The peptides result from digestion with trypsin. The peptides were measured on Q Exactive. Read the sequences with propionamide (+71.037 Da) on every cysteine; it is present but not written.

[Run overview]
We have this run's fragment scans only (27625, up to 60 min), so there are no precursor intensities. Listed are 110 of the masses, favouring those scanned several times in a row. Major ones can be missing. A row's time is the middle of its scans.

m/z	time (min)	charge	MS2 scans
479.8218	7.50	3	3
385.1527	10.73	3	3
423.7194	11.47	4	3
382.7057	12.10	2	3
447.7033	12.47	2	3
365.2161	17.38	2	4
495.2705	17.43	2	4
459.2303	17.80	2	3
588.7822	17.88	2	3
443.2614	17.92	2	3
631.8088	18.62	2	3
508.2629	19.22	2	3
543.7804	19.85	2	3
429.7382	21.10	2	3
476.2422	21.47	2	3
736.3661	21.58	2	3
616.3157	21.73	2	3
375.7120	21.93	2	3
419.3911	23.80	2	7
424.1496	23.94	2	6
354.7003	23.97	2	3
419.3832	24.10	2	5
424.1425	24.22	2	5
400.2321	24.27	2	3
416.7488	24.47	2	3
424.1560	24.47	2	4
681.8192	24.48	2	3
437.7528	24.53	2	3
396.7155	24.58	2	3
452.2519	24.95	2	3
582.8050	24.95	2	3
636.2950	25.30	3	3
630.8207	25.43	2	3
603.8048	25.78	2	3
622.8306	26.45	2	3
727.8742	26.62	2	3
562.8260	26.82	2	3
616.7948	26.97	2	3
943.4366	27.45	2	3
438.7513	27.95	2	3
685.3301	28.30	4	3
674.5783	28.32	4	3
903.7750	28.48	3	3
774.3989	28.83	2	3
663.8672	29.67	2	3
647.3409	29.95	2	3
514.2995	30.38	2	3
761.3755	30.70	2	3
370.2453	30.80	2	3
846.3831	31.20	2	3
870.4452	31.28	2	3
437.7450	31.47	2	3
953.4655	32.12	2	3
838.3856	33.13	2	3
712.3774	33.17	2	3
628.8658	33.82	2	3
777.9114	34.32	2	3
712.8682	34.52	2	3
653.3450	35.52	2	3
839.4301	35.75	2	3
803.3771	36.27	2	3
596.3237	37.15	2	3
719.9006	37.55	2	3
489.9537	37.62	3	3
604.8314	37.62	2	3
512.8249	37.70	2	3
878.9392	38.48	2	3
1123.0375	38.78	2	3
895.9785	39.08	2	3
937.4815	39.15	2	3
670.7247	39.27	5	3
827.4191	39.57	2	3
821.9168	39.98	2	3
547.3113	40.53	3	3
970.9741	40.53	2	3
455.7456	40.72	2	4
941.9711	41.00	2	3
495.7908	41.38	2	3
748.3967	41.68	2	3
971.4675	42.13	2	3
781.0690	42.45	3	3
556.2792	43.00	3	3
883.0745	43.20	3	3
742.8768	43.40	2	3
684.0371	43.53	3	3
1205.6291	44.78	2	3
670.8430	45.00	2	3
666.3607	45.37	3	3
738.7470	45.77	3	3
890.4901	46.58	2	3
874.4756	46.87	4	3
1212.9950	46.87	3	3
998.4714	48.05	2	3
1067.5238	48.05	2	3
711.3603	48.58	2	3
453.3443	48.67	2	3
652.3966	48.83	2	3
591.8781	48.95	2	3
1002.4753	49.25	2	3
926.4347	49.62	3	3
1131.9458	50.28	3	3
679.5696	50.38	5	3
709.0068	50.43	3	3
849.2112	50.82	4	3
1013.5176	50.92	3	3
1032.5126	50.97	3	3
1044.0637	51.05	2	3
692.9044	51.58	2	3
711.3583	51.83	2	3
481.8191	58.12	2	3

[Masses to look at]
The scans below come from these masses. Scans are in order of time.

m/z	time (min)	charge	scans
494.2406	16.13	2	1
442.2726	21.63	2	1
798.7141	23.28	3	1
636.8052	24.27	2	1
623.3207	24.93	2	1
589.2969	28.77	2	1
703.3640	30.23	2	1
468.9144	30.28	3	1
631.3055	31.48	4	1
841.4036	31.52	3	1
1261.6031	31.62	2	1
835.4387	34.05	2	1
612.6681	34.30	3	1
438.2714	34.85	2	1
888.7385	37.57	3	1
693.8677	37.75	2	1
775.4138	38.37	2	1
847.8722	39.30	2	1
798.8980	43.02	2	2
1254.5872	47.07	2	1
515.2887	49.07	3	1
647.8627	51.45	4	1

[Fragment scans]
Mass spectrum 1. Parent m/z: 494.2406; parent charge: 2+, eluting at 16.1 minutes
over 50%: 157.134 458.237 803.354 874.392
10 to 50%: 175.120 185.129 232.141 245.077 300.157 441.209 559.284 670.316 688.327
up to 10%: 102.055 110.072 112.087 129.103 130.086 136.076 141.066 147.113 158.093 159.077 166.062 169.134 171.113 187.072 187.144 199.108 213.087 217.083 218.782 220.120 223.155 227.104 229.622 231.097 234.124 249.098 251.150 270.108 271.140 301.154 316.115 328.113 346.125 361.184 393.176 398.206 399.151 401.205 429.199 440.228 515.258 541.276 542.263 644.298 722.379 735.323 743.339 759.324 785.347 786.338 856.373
Annotation: 175.120 y1 +R, 232.141 y2 +G, 361.184 y3 +E, 458.237 y4 +P, 229.622 y4^2, 559.284 y5 +T, 688.327 y6 +E, 803.354 y7 +D, 874.392 y8 +A, 185.129 b2 +LA, 300.157 b3 +D, 429.199 b4 +E, 158.093 y1-17, 440.228 y4-18, 441.209 y4-17, 541.276 y5-18, 542.263 y5-17, 271.140 y5-18^2, 670.316 y6-18, 785.347 y7-18, 393.176 y7-18^2, 856.373 y8-18, 157.134 a2, 401.205 a4, 159.077 internal AD-28, 171.113 internal TP-28, 187.072 internal AD, 199.108 internal TP, 213.087 internal ET-18, 217.083 internal DE-28, 227.104 internal PE, 231.097 internal ET, 245.077 internal DE, 316.115 internal ADE, 328.113 internal DET-18, 346.125 internal DET, 102.055 imm. E, 112.087 imm. R-17
Peptide candidates:
1) LADETPEGR | 99%

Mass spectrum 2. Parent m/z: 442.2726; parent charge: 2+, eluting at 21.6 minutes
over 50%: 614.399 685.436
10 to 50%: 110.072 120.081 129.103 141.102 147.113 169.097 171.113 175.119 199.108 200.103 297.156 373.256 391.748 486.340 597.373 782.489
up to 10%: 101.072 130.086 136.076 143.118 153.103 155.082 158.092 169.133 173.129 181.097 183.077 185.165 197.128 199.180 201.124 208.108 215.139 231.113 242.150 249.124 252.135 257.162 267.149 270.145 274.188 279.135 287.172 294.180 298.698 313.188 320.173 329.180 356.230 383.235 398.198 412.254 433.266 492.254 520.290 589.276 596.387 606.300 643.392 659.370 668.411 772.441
Annotation: 175.119 y1 +R, 274.188 y2 +V, 373.256 y3 +V, 486.340 y4 +I, 614.399 y5 +Q, 685.436 y6 +A, 782.489 y7 +P, 391.748 y7^2, 199.108 b2 +TP, 270.145 b3 +A, 158.092 y1-17, 257.162 y2-17, 356.230 y3-17, 597.373 y5-17, 668.411 y6-17, 383.235 y7-17^2, 181.097 b2-18, 252.135 b3-18, 171.113 a2, 242.150 a3, 433.266 precursor-18^2, 141.102 internal PA-28, 169.097 internal PA, 200.103 internal AQ, 297.156 internal PAQ, 313.188 internal AQI, 412.254 internal AQIV, 101.072 imm. Q
Peptide candidates:
1) TPAQIVVR | 99%

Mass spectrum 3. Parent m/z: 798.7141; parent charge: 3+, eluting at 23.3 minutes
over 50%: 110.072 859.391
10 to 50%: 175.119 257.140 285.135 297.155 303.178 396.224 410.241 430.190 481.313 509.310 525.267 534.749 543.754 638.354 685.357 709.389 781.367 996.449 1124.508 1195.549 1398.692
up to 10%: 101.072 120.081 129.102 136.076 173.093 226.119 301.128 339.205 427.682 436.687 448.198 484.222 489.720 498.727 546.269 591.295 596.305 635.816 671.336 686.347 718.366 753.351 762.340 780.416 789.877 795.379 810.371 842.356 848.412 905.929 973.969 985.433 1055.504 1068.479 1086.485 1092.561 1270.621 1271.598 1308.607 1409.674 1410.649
Annotation: 175.119 y1 +R, 303.178 y2 +Q, 546.269 y4 +NE, 762.340 y6 +SE, 859.391 y7 +P, 996.449 y8 +H, 498.727 y8^2, 1124.508 y9 +Q, 1195.549 y10 +A, 1409.674 y12 +TL, 973.969 y17^2, 1055.504 y18^2 +Y, 285.135 b2 +HF, 448.198 b3 +Y, 436.687 b7^2, 543.754 b9^2 +LT, 1270.621 b11 +LA, 635.816 b11^2, 1398.692 b12 +Q, 842.356 y7-17, 489.720 y8-18^2, 427.682 b7-18^2, 484.222 b8-18^2, 1068.479 b9-18, 534.749 b9-18^2, 591.295 b10-18^2, 257.140 a2, 173.093 internal AT, 301.128 internal YH, 101.072 imm. Q, 110.072 imm. H, 120.081 imm. F, 136.076 imm. Y
Peptide candidates:
1) HFYHDATLTLAQHPSENEQR | 99%

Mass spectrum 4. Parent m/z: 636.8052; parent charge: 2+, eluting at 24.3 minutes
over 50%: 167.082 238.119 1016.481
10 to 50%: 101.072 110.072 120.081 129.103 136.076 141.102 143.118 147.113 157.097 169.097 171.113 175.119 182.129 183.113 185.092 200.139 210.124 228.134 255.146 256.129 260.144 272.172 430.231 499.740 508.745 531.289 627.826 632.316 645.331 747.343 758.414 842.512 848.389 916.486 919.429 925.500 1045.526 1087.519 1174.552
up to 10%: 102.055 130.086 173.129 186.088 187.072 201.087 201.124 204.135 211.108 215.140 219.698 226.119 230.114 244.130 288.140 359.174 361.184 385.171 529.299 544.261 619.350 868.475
Annotation: no assignments
Peptide candidates: no peptide assigned
Seems to contain ions of: QVEGTLNGIGER/2 at m/z 636.83, with 175.119 y1, 228.134 b2, 361.184 y3, 531.289 y5, 645.331 y6, 758.414 y7, 916.486 y9, 1045.526 y10

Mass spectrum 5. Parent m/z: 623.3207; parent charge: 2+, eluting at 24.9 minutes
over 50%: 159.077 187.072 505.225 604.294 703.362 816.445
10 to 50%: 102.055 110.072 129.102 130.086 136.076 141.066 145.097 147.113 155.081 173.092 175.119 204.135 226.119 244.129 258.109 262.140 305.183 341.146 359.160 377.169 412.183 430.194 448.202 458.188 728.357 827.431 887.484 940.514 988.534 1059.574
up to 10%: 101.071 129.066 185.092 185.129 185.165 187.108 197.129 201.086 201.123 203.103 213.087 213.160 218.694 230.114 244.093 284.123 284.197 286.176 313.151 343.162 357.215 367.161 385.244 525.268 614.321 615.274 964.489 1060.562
Annotation: 147.113 y1 +K, 262.140 y2 +D, 377.169 y3 +D, 448.202 y4 +A, 505.225 y5 +G, 604.294 y6 +V, 703.362 y7 +V, 816.445 y8 +L, 887.484 y9 +A, 988.534 y10 +T, 1059.574 y11 +A, 187.072 b2 +GE, 258.109 b3 +A, 359.160 b4 +T, 430.194 b5 +A, 129.102 y1-18, 130.086 y1-17, 244.129 y2-18, 341.146 b4-18, 412.183 b5-18, 525.268 b6-18, 159.077 a2, 230.114 a3, 614.321 precursor-18^2, 101.071 internal GA-28, 129.066 internal GA, 145.097 internal AT-28, 155.081 internal AT-18, 173.092 internal AT, 185.129 internal AL, 185.165 internal LV-28, 201.086 internal EA, 213.160 internal LV, 244.093 internal GAD, 284.197 internal ALV, 286.176 internal TAL, 343.162 internal VGAD, 357.215 internal ATAL, 385.244 internal TALV, 102.055 imm. E
Peptide candidates:
1) GEATALVVGADDK | 99%

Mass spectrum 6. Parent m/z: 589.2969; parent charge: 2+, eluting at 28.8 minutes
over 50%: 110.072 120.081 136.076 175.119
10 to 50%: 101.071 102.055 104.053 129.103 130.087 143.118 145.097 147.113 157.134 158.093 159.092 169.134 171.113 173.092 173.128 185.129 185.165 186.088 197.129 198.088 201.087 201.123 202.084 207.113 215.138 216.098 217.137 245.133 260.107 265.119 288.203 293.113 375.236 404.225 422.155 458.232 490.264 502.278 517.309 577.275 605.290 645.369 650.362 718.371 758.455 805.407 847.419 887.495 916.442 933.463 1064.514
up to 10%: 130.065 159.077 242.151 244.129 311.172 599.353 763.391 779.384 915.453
Annotation: 175.119 y1 +R, 288.203 y2 +L, 375.236 y3 +S, 490.264 y4 +D, 605.290 y5 +D, 718.371 y6 +I, 805.407 y7 +S, 933.463 y8 +Q, 1064.514 y9 +M, 245.133 b2 +IM, 158.093 y1-17, 915.453 y8-18, 916.442 y8-17, 458.232 y8-18^2, 217.137 a2, 101.071 imm. Q, 104.053 imm. M
Peptide candidates:
1) IMQSIDDSLR | 99%

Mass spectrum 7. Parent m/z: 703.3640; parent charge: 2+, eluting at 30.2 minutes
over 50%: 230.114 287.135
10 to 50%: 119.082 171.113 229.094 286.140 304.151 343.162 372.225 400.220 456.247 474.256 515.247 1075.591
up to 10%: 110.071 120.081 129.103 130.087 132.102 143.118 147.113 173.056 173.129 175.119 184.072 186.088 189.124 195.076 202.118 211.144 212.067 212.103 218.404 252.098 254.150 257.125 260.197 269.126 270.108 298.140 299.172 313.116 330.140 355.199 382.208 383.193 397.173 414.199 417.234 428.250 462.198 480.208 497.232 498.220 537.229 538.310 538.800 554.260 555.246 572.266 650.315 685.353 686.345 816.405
Annotation: 147.113 y1 +K, 260.197 y2 +L, 1075.591 y9, 538.310 y9^2, 229.094 b2 +NN, 330.140 b3 +T, 129.103 y1-18, 130.087 y1-17, 212.067 b2-17, 313.116 b3-17, 110.071 imm. H, 120.081 imm. F
Peptide candidates:
1) NNTPGHYTFILK at M+1 | 30%
2) NAITDQLQFNNK | 20%
3) another sequence or form | 50%
Different peptides fit this precursor.

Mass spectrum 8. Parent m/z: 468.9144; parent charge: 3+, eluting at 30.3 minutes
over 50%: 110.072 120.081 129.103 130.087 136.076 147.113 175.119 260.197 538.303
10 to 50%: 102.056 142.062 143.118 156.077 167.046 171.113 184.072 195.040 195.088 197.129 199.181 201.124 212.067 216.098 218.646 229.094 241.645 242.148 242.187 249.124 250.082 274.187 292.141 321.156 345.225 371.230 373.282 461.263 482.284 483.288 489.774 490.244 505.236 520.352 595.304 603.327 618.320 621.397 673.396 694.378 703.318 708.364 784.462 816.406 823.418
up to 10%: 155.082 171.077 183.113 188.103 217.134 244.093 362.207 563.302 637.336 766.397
Annotation: 147.113 y1 +K, 260.197 y2 +L, 373.282 y3 +I, 520.352 y4 +F, 621.397 y5 +T, 784.462 y6 +Y, 461.263 y7^2 +H, 489.774 y8^2 +G, 538.303 y9^2 +P, 229.094 b2 +NN, 129.103 y1-18, 130.087 y1-17, 242.187 y2-18, 637.336 y11-17^2, 212.067 b2-17, 155.082 internal PG, 188.103 internal NT-28, 195.088 internal GH, 216.098 internal NT, 249.124 internal TF, 292.141 internal PGH, 362.207 internal TFI, 703.318 internal PGHYTF, 110.072 imm. H, 120.081 imm. F, 136.076 imm. Y
Peptide candidates:
1) NNTPGHYTFILK | 99%

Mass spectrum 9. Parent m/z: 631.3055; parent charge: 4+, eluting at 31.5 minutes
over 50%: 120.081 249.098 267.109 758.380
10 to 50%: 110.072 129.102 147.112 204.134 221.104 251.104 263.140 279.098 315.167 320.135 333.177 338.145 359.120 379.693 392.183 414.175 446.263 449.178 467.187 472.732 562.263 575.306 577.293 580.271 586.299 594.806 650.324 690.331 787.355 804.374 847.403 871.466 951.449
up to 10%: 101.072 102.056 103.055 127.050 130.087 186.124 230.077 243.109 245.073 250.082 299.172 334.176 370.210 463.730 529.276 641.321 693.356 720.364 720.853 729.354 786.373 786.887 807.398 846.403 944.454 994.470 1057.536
Annotation: 147.112 y1 +K, 204.134 y2 +G, 333.177 y3 +E, 446.263 y4 +I, 575.306 y5 +E, 690.331 y6 +D, 804.374 y7 +N, 951.449 y8 +F, 267.109 b2 +EH, 338.145 b3 +A, 467.187 b4 +E, 580.271 b5 +L, 693.356 b6 +L, 807.398 b7 +N, 944.454 b8 +H, 472.732 b8^2, 1057.536 b9 +I, 529.276 b9^2, 586.299 b10^2 +N, 650.324 b11^2 +Q, 729.354 b13^2 +TG, 786.373 b14^2 +N, 129.102 y1-18, 130.087 y1-17, 186.124 y2-18, 315.167 y3-18, 787.355 y7-17, 249.098 b2-18, 320.135 b3-18, 449.178 b4-18, 562.263 b5-18, 463.730 b8-18^2, 577.293 b10-18^2, 641.321 b11-18^2, 720.364 b13-18^2, 720.853 b13-17^2, 102.056 a1, 230.077 internal ND, 243.109 internal NQ, 359.120 internal NDE, 101.072 imm. Q, 110.072 imm. H, 120.081 imm. F
Peptide candidates:
1) EHAELLNHINQTGNFNDEIEGK | 99%

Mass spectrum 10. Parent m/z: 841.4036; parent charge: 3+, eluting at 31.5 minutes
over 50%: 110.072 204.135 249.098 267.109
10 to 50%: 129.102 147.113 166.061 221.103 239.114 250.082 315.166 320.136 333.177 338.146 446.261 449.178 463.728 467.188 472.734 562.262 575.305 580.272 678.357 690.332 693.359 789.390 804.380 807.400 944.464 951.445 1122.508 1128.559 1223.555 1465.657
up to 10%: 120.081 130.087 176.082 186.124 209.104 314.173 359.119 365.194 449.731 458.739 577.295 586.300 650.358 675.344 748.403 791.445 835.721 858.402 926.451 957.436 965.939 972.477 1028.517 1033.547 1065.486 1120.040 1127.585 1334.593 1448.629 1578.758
Same neutral mass as scan 9, at another charge and at about the same time. The peaks in common include scan 9's y1, y2, y3, y4, y5, y6, y7 and y8.
Annotation: 147.113 y1 +K, 204.135 y2 +G, 333.177 y3 +E, 446.261 y4 +I, 575.305 y5 +E, 690.332 y6 +D, 804.380 y7 +N, 951.445 y8 +F, 1065.486 y9 +N, 1122.508 y10 +G, 1223.555 y11 +T, 1465.657 y13 +NQ, 858.402 y15^2 +HI, 1028.517 y18^2 +LLN, 1128.559 y20^2 +AE, 267.109 b2 +EH, 338.146 b3 +A, 467.188 b4 +E, 580.272 b5 +L, 693.359 b6 +L, 807.400 b7 +N, 944.464 b8 +H, 472.734 b8^2, 586.300 b10^2 +IN, 129.102 y1-18, 130.087 y1-17, 186.124 y2-18, 315.166 y3-18, 1334.593 y12-17, 1448.629 y13-17, 1120.040 y20-17^2, 249.098 b2-18, 320.136 b3-18, 449.178 b4-18, 562.262 b5-18, 675.344 b6-18, 789.390 b7-18, 926.451 b8-18, 463.728 b8-18^2, 577.295 b10-18^2, 965.939 b17-17^2, 239.114 a2, 835.721 precursor-17^3, 209.104 internal HA, 314.173 internal AEL, 359.119 internal NDE, 365.194 internal LNH, 110.072 imm. H, 120.081 imm. F
Peptide candidates:
1) EHAELLNHINQTGNFNDEIEGK | 99%

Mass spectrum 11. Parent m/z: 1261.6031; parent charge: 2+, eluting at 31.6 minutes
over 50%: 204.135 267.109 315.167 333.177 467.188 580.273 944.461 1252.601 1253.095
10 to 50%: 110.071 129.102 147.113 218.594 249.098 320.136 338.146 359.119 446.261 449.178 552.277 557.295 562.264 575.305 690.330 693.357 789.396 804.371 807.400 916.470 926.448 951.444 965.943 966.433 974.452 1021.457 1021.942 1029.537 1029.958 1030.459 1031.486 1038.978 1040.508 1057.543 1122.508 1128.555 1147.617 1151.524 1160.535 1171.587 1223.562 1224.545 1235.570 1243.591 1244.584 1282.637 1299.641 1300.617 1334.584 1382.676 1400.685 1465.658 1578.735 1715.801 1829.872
The same neutral mass as scan 9, in a different charge state and at about the same time. Recurring here: that scan's y1, y2, y3, y4, y5, y6, y7 and y8.
Annotation: 147.113 y1 +K, 204.135 y2 +G, 333.177 y3 +E, 446.261 y4 +I, 575.305 y5 +E, 690.330 y6 +D, 804.371 y7 +N, 951.444 y8 +F, 1122.508 y10 +GN, 1223.562 y11 +T, 1465.658 y13 +NQ, 1578.735 y14 +I, 1715.801 y15 +H, 1128.555 y20^2, 267.109 b2 +EH, 338.146 b3 +A, 467.188 b4 +E, 580.273 b5 +L, 693.357 b6 +L, 807.400 b7 +N, 944.461 b8 +H, 1057.543 b9 +I, 1171.587 b10 +N, 1299.641 b11 +Q, 1400.685 b12 +T, 974.452 b17^2, 1038.978 b18^2 +E, 129.102 y1-18, 315.167 y3-18, 557.295 y5-18, 1334.584 y12-17, 249.098 b2-18, 320.136 b3-18, 449.178 b4-18, 562.264 b5-18, 789.396 b7-18, 926.448 b8-18, 1040.508 b9-17, 1382.676 b12-18, 965.943 b17-17^2, 1029.958 b18-18^2, 1030.459 b18-17^2, 1151.524 b20-17^2, 552.277 a5, 916.470 a8, 1252.601 precursor-18^2, 1253.095 precursor-17^2, 359.119 internal NDE, 110.071 imm. H
Peptide candidates:
1) EHAELLNHINQTGNFNDEIEGK | 99%

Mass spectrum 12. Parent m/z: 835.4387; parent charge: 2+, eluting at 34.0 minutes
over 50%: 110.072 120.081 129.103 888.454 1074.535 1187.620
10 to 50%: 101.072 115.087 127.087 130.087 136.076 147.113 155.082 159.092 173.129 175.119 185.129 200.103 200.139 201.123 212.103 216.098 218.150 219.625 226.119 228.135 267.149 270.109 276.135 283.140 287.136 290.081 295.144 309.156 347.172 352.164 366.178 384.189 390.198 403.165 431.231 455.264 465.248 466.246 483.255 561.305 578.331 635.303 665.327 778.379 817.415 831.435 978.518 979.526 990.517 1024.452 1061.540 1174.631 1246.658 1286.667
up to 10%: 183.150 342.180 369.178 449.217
Annotation: 175.119 y1 +R, 831.435 y9, 888.454 y10 +G, 1074.535 y11 +W, 1187.620 y12 +L, 155.082 b2 +GP, 283.140 b3 +Q, 384.189 b4 +T, 483.255 b5 +V, 366.178 b4-18, 465.248 b5-18, 578.331 b6-18, 127.087 a2, 455.264 a5, 212.103 internal GPG, 216.098 internal SAG, 101.072 imm. Q, 159.092 imm. W
Peptide candidates:
1) GPQTVLWGPGSSAGTVR | 99%

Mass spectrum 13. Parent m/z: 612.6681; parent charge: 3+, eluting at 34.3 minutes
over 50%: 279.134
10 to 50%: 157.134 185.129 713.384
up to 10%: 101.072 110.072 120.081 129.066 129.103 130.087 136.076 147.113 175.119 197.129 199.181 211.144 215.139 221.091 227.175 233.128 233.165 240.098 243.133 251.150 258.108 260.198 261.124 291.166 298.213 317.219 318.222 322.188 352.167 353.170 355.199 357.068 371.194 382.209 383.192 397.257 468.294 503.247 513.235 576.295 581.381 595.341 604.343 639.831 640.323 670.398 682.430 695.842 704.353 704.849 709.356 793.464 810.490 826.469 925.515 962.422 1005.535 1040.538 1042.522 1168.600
Annotation: 147.113 y1 +K, 260.198 y2 +I, 397.257 y3 +H, 468.294 y4 +A, 581.381 y5 +L, 682.430 y6 +T, 810.490 y7 +Q, 925.515 y8 +D, 1040.538 y9 +D, 1168.600 y10 +Q, 185.129 b2 +AL, 298.213 b3 +L, 129.103 y1-18, 130.087 y1-17, 793.464 y7-17, 576.295 y10-17^2, 639.831 y11-18^2, 640.323 y11-17^2, 704.353 y12-18^2, 704.849 y12-17^2, 157.134 a2, 322.188 internal LAH, 371.194 internal LEQ, 101.072 imm. Q, 110.072 imm. H
Peptide candidates:
1) ALLLEQQDDQTLAHIK | 99%

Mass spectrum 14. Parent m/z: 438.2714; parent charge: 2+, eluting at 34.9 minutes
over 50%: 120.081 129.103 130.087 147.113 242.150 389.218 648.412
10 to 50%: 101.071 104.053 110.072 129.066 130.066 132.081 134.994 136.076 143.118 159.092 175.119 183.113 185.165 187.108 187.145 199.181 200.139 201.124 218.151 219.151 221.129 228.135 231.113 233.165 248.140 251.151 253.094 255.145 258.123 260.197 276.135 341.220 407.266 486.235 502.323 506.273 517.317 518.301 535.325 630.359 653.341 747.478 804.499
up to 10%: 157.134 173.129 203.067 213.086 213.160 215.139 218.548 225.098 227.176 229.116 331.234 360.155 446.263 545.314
Annotation: 147.113 y1 +K, 260.197 y2 +I, 407.266 y3 +F, 535.325 y4 +Q, 648.412 y5 +I, 747.478 y6 +V, 804.499 y7 +G, 129.066 b2 +AG, 228.135 b3 +V, 341.220 b4 +I, 129.103 y1-18, 130.087 y1-17, 517.317 y4-18, 518.301 y4-17, 101.071 a2, 200.139 a3, 185.165 internal VI-28, 213.160 internal VI, 242.150 internal IQ, 248.140 internal QF-28, 276.135 internal QF, 389.218 internal IQF, 120.081 imm. F
Peptide candidates:
1) AGVIQFIK | 99%

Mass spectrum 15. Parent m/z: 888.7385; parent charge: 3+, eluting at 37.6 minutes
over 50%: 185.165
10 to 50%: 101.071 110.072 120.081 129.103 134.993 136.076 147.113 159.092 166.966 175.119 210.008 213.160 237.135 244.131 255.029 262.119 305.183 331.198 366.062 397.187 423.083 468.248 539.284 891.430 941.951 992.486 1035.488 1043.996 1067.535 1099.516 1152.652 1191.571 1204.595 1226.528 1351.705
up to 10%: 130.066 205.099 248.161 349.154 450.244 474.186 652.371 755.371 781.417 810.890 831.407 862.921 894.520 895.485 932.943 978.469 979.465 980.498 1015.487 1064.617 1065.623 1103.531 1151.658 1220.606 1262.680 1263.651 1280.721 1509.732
Annotation: no assignments
Peptide candidates: unidentified

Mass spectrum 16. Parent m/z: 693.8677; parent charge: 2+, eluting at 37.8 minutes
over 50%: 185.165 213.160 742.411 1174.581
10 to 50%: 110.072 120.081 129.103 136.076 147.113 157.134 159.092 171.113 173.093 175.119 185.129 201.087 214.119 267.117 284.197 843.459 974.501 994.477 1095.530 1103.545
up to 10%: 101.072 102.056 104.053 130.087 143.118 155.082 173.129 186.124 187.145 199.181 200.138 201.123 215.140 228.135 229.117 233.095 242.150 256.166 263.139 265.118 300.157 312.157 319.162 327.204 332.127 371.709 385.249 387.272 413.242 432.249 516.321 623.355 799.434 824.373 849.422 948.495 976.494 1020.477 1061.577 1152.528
Annotation: 175.119 y1 +R, 387.272 y3 +LV, 742.411 y6 +PEE, 371.709 y6^2, 843.459 y7 +T, 974.501 y8 +M, 1103.545 y9 +E, 1174.581 y10 +A, 213.160 b2 +LV, 284.197 b3 +A, 413.242 b4 +E, 185.165 a2, 385.249 a4, 143.118 internal VA-28, 171.113 internal VA, 173.093 internal AE-28, 201.087 internal AE, 233.095 internal MT, 300.157 internal VAE, 332.127 internal AEM, 102.056 imm. E, 104.053 imm. M
Peptide candidates:
1) LVAEMTPEELVR | 99%

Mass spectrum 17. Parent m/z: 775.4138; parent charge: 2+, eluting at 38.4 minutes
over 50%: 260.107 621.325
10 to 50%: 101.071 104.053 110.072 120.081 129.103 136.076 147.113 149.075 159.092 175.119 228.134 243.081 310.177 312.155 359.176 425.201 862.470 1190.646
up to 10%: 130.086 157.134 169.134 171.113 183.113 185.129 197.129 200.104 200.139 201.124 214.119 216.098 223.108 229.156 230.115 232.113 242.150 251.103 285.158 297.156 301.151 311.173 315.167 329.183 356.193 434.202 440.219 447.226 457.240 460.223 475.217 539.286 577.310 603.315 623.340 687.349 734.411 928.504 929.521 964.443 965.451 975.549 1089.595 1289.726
Annotation: no assignments
Peptide candidates: unidentified

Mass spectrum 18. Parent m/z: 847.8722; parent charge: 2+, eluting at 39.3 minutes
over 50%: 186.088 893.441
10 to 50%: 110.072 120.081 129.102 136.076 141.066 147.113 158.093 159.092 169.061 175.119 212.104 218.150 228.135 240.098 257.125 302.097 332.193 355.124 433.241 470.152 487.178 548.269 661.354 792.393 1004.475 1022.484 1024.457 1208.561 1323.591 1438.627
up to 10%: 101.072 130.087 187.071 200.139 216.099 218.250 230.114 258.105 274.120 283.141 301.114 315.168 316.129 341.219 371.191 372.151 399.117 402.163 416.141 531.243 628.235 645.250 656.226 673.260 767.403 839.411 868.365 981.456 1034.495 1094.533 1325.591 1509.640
Annotation: 147.113 y1 +K, 218.150 y2 +A, 332.193 y3 +N, 433.241 y4 +T, 548.269 y5 +D, 661.354 y6 +I, 792.393 y7 +M, 893.441 y8 +T, 1022.484 y9 +E, 1208.561 y10 +W, 1323.591 y11 +D, 1438.627 y12 +D, 186.088 b2 +AN, 257.125 b3 +A, 372.151 b4 +D, 487.178 b5 +D, 673.260 b6 +W, 129.102 y1-18, 130.087 y1-17, 200.139 y2-18, 315.168 y3-17, 531.243 y5-17, 1004.475 y9-18, 169.061 b2-17, 240.098 b3-17, 355.124 b4-17, 470.152 b5-17, 656.226 b6-17, 158.093 a2, 187.071 internal AD, 216.099 internal TN, 301.114 internal NAD, 302.097 internal ADD, 316.129 internal WE, 402.163 internal DTNA, 416.141 internal NADD, 159.092 imm. W
Peptide candidates:
1) ANADDWETMIDTNAK | 99%

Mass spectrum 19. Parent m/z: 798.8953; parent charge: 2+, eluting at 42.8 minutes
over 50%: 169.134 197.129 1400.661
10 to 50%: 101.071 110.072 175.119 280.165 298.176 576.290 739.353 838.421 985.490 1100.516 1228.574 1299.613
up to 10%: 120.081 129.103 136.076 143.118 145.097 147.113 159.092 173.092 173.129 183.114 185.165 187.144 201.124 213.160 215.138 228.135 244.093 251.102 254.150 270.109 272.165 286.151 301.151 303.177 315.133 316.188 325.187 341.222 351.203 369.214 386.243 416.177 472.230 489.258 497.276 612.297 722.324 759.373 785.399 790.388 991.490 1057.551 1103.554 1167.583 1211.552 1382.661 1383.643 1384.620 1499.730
Annotation: 175.119 y1 +R, 303.177 y2 +Q, 489.258 y3 +W, 576.290 y4 +S, 739.353 y5 +Y, 838.421 y6 +V, 985.490 y7 +F, 1100.516 y8 +D, 1228.574 y9 +Q, 1299.613 y10 +A, 1400.661 y11 +T, 1499.730 y12 +V, 197.129 b2 +PV, 298.176 b3 +T, 369.214 b4 +A, 497.276 b5 +Q, 612.297 b6 +D, 759.373 b7 +F, 286.151 y2-17, 472.230 y3-17, 722.324 y5-17, 1211.552 y9-17, 1382.661 y11-18, 1383.643 y11-17, 280.165 b3-18, 351.203 b4-18, 169.134 a2, 341.222 a4, 790.388 precursor-17^2, 145.097 internal TA-28, 173.092 internal TA, 173.129 internal VT-28, 183.114 internal VT-18, 201.124 internal VT, 244.093 internal QD, 251.102 internal YS, 301.151 internal TAQ, 315.133 internal AQD, 416.177 internal TAQD, 101.071 imm. Q, 120.081 imm. F, 136.076 imm. Y, 159.092 imm. W
Peptide candidates:
1) PVTAQDFVYSWQR | 99%

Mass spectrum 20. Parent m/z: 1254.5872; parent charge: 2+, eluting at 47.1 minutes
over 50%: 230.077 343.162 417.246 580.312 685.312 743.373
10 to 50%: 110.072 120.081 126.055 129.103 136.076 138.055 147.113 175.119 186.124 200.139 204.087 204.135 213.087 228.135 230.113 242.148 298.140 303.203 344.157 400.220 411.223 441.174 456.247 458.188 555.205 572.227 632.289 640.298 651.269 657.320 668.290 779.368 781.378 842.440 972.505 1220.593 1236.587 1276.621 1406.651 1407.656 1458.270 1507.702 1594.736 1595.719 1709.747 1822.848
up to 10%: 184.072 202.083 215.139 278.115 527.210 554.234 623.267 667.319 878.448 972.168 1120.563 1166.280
Annotation: 147.113 y1 +K, 204.135 y2 +G, 303.203 y3 +V, 417.246 y4 +N, 580.312 y5 +Y, 743.373 y6 +Y, 842.440 y7 +V, 1220.593 y10 +TNY, 1406.651 y12 +GE, 1507.702 y13 +T, 1594.736 y14 +S, 1709.747 y15 +D, 1822.848 y16 +I, 230.077 b2 +ND, 343.162 b3 +I, 458.188 b4 +D, 572.227 b5 +N, 685.312 b6 +L, 129.103 y1-18, 186.124 y2-18, 400.220 y4-17, 555.205 b5-17, 668.290 b6-17, 781.378 b7-17, 202.083 a2, 657.320 a6, 200.139 internal NL-28, 228.135 internal NL, 278.115 internal NY, 441.174 internal YYN, 456.247 internal IDNL, 136.076 imm. Y, 1407.656 y12+i
Peptide candidates:
1) NDIDNLIDSTGETNYVYYNVGK at M+1 | 99%

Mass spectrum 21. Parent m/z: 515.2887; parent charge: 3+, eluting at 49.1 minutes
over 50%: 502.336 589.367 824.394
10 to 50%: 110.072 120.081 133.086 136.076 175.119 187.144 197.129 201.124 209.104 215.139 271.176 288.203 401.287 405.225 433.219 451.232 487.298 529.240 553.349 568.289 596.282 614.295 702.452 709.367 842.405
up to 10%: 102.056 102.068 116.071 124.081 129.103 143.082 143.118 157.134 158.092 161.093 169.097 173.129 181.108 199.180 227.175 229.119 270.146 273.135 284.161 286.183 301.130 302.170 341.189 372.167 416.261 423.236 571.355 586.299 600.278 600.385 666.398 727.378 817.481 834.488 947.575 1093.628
Annotation: 175.119 y1 +R, 288.203 y2 +L, 401.287 y3 +L, 502.336 y4 +T, 589.367 y5 +S, 702.452 y6 +I, 817.481 y7 +D, 1093.628 y9 +YL, 451.232 b4, 614.295 b5 +Y, 727.378 b6 +L, 842.405 b7 +D, 158.092 y1-17, 271.176 y2-17, 571.355 y5-18, 286.183 y5-18^2, 433.219 b4-18, 596.282 b5-18, 709.367 b6-18, 824.394 b7-18, 102.056 a1, 215.139 a2, 423.236 a4, 586.299 a5, 173.129 internal IS-28, 181.108 internal AH-28, 199.180 internal LL-28, 201.124 internal IS, 209.104 internal AH, 227.175 internal LL, 229.119 internal LD, 273.135 internal HY-28, 284.161 internal IST-18, 301.130 internal HY, 302.170 internal IST, 372.167 internal AHY, 529.240 internal HYLD, 110.072 imm. H, 136.076 imm. Y
Peptide candidates:
1) ELAHYLDISTLLR | 99%

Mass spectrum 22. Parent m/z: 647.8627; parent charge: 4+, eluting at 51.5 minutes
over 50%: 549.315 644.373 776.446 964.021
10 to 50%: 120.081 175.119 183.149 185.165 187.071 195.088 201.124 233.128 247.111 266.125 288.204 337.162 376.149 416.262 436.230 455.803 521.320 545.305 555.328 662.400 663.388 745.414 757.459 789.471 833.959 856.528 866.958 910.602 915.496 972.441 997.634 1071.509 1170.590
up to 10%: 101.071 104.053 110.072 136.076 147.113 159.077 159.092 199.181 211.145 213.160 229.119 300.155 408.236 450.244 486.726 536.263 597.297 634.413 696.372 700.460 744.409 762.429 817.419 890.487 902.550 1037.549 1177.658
Annotation: 175.119 y1 +R, 288.204 y2 +L, 416.262 y3 +Q, 545.305 y4 +E, 644.373 y5 +V, 757.459 y6 +L, 856.528 y7 +V, 776.446 y13^2, 833.959 y14^2 +D, 915.496 y15^2 +Y, 964.021 y16^2 +P, 195.088 b2 +GH, 266.125 b3 +A, 337.162 b4 +A, 436.230 b5 +V, 549.315 b6 +L, 662.400 b7 +L, 1037.549 b10 +PYD, 817.419 b15^2, 866.958 b16^2 +V, 408.236 a5, 521.320 a6, 183.149 internal LP-28, 185.165 internal VL-28, 201.124 internal EV-28, 211.145 internal LP, 213.160 internal VL, 229.119 internal EV, 376.149 internal PYD, 597.297 internal PVRDE, 696.372 internal PVRDEV, 101.071 imm. Q, 110.072 imm. H, 136.076 imm. Y
Peptide candidates:
1) GHAAVLLPYDPVRDEVVLVEQLR | 99%

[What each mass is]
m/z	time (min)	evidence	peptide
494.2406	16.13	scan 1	LADETPEGR
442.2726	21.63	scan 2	TPAQIVVR
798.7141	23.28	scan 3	HFYHDATLTLAQHPSENEQR
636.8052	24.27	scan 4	unassigned
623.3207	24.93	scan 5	GEATALVVGADDK
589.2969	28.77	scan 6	IMQSIDDSLR
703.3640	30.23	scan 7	NNTPGHYTFILK at M+1 (only a guess)
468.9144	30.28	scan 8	NNTPGHYTFILK
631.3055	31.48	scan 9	EHAELLNHINQTGNFNDEIEGK
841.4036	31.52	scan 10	EHAELLNHINQTGNFNDEIEGK
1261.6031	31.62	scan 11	EHAELLNHINQTGNFNDEIEGK
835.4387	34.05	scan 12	GPQTVLWGPGSSAGTVR
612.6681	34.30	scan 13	ALLLEQQDDQTLAHIK
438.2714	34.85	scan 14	AGVIQFIK
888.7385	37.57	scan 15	unassigned
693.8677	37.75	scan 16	LVAEMTPEELVR
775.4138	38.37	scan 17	unassigned
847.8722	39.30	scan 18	ANADDWETMIDTNAK
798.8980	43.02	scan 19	PVTAQDFVYSWQR
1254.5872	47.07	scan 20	NDIDNLIDSTGETNYVYYNVGK at M+1
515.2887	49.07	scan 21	ELAHYLDISTLLR
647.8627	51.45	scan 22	GHAAVLLPYDPVRDEVVLVEQLR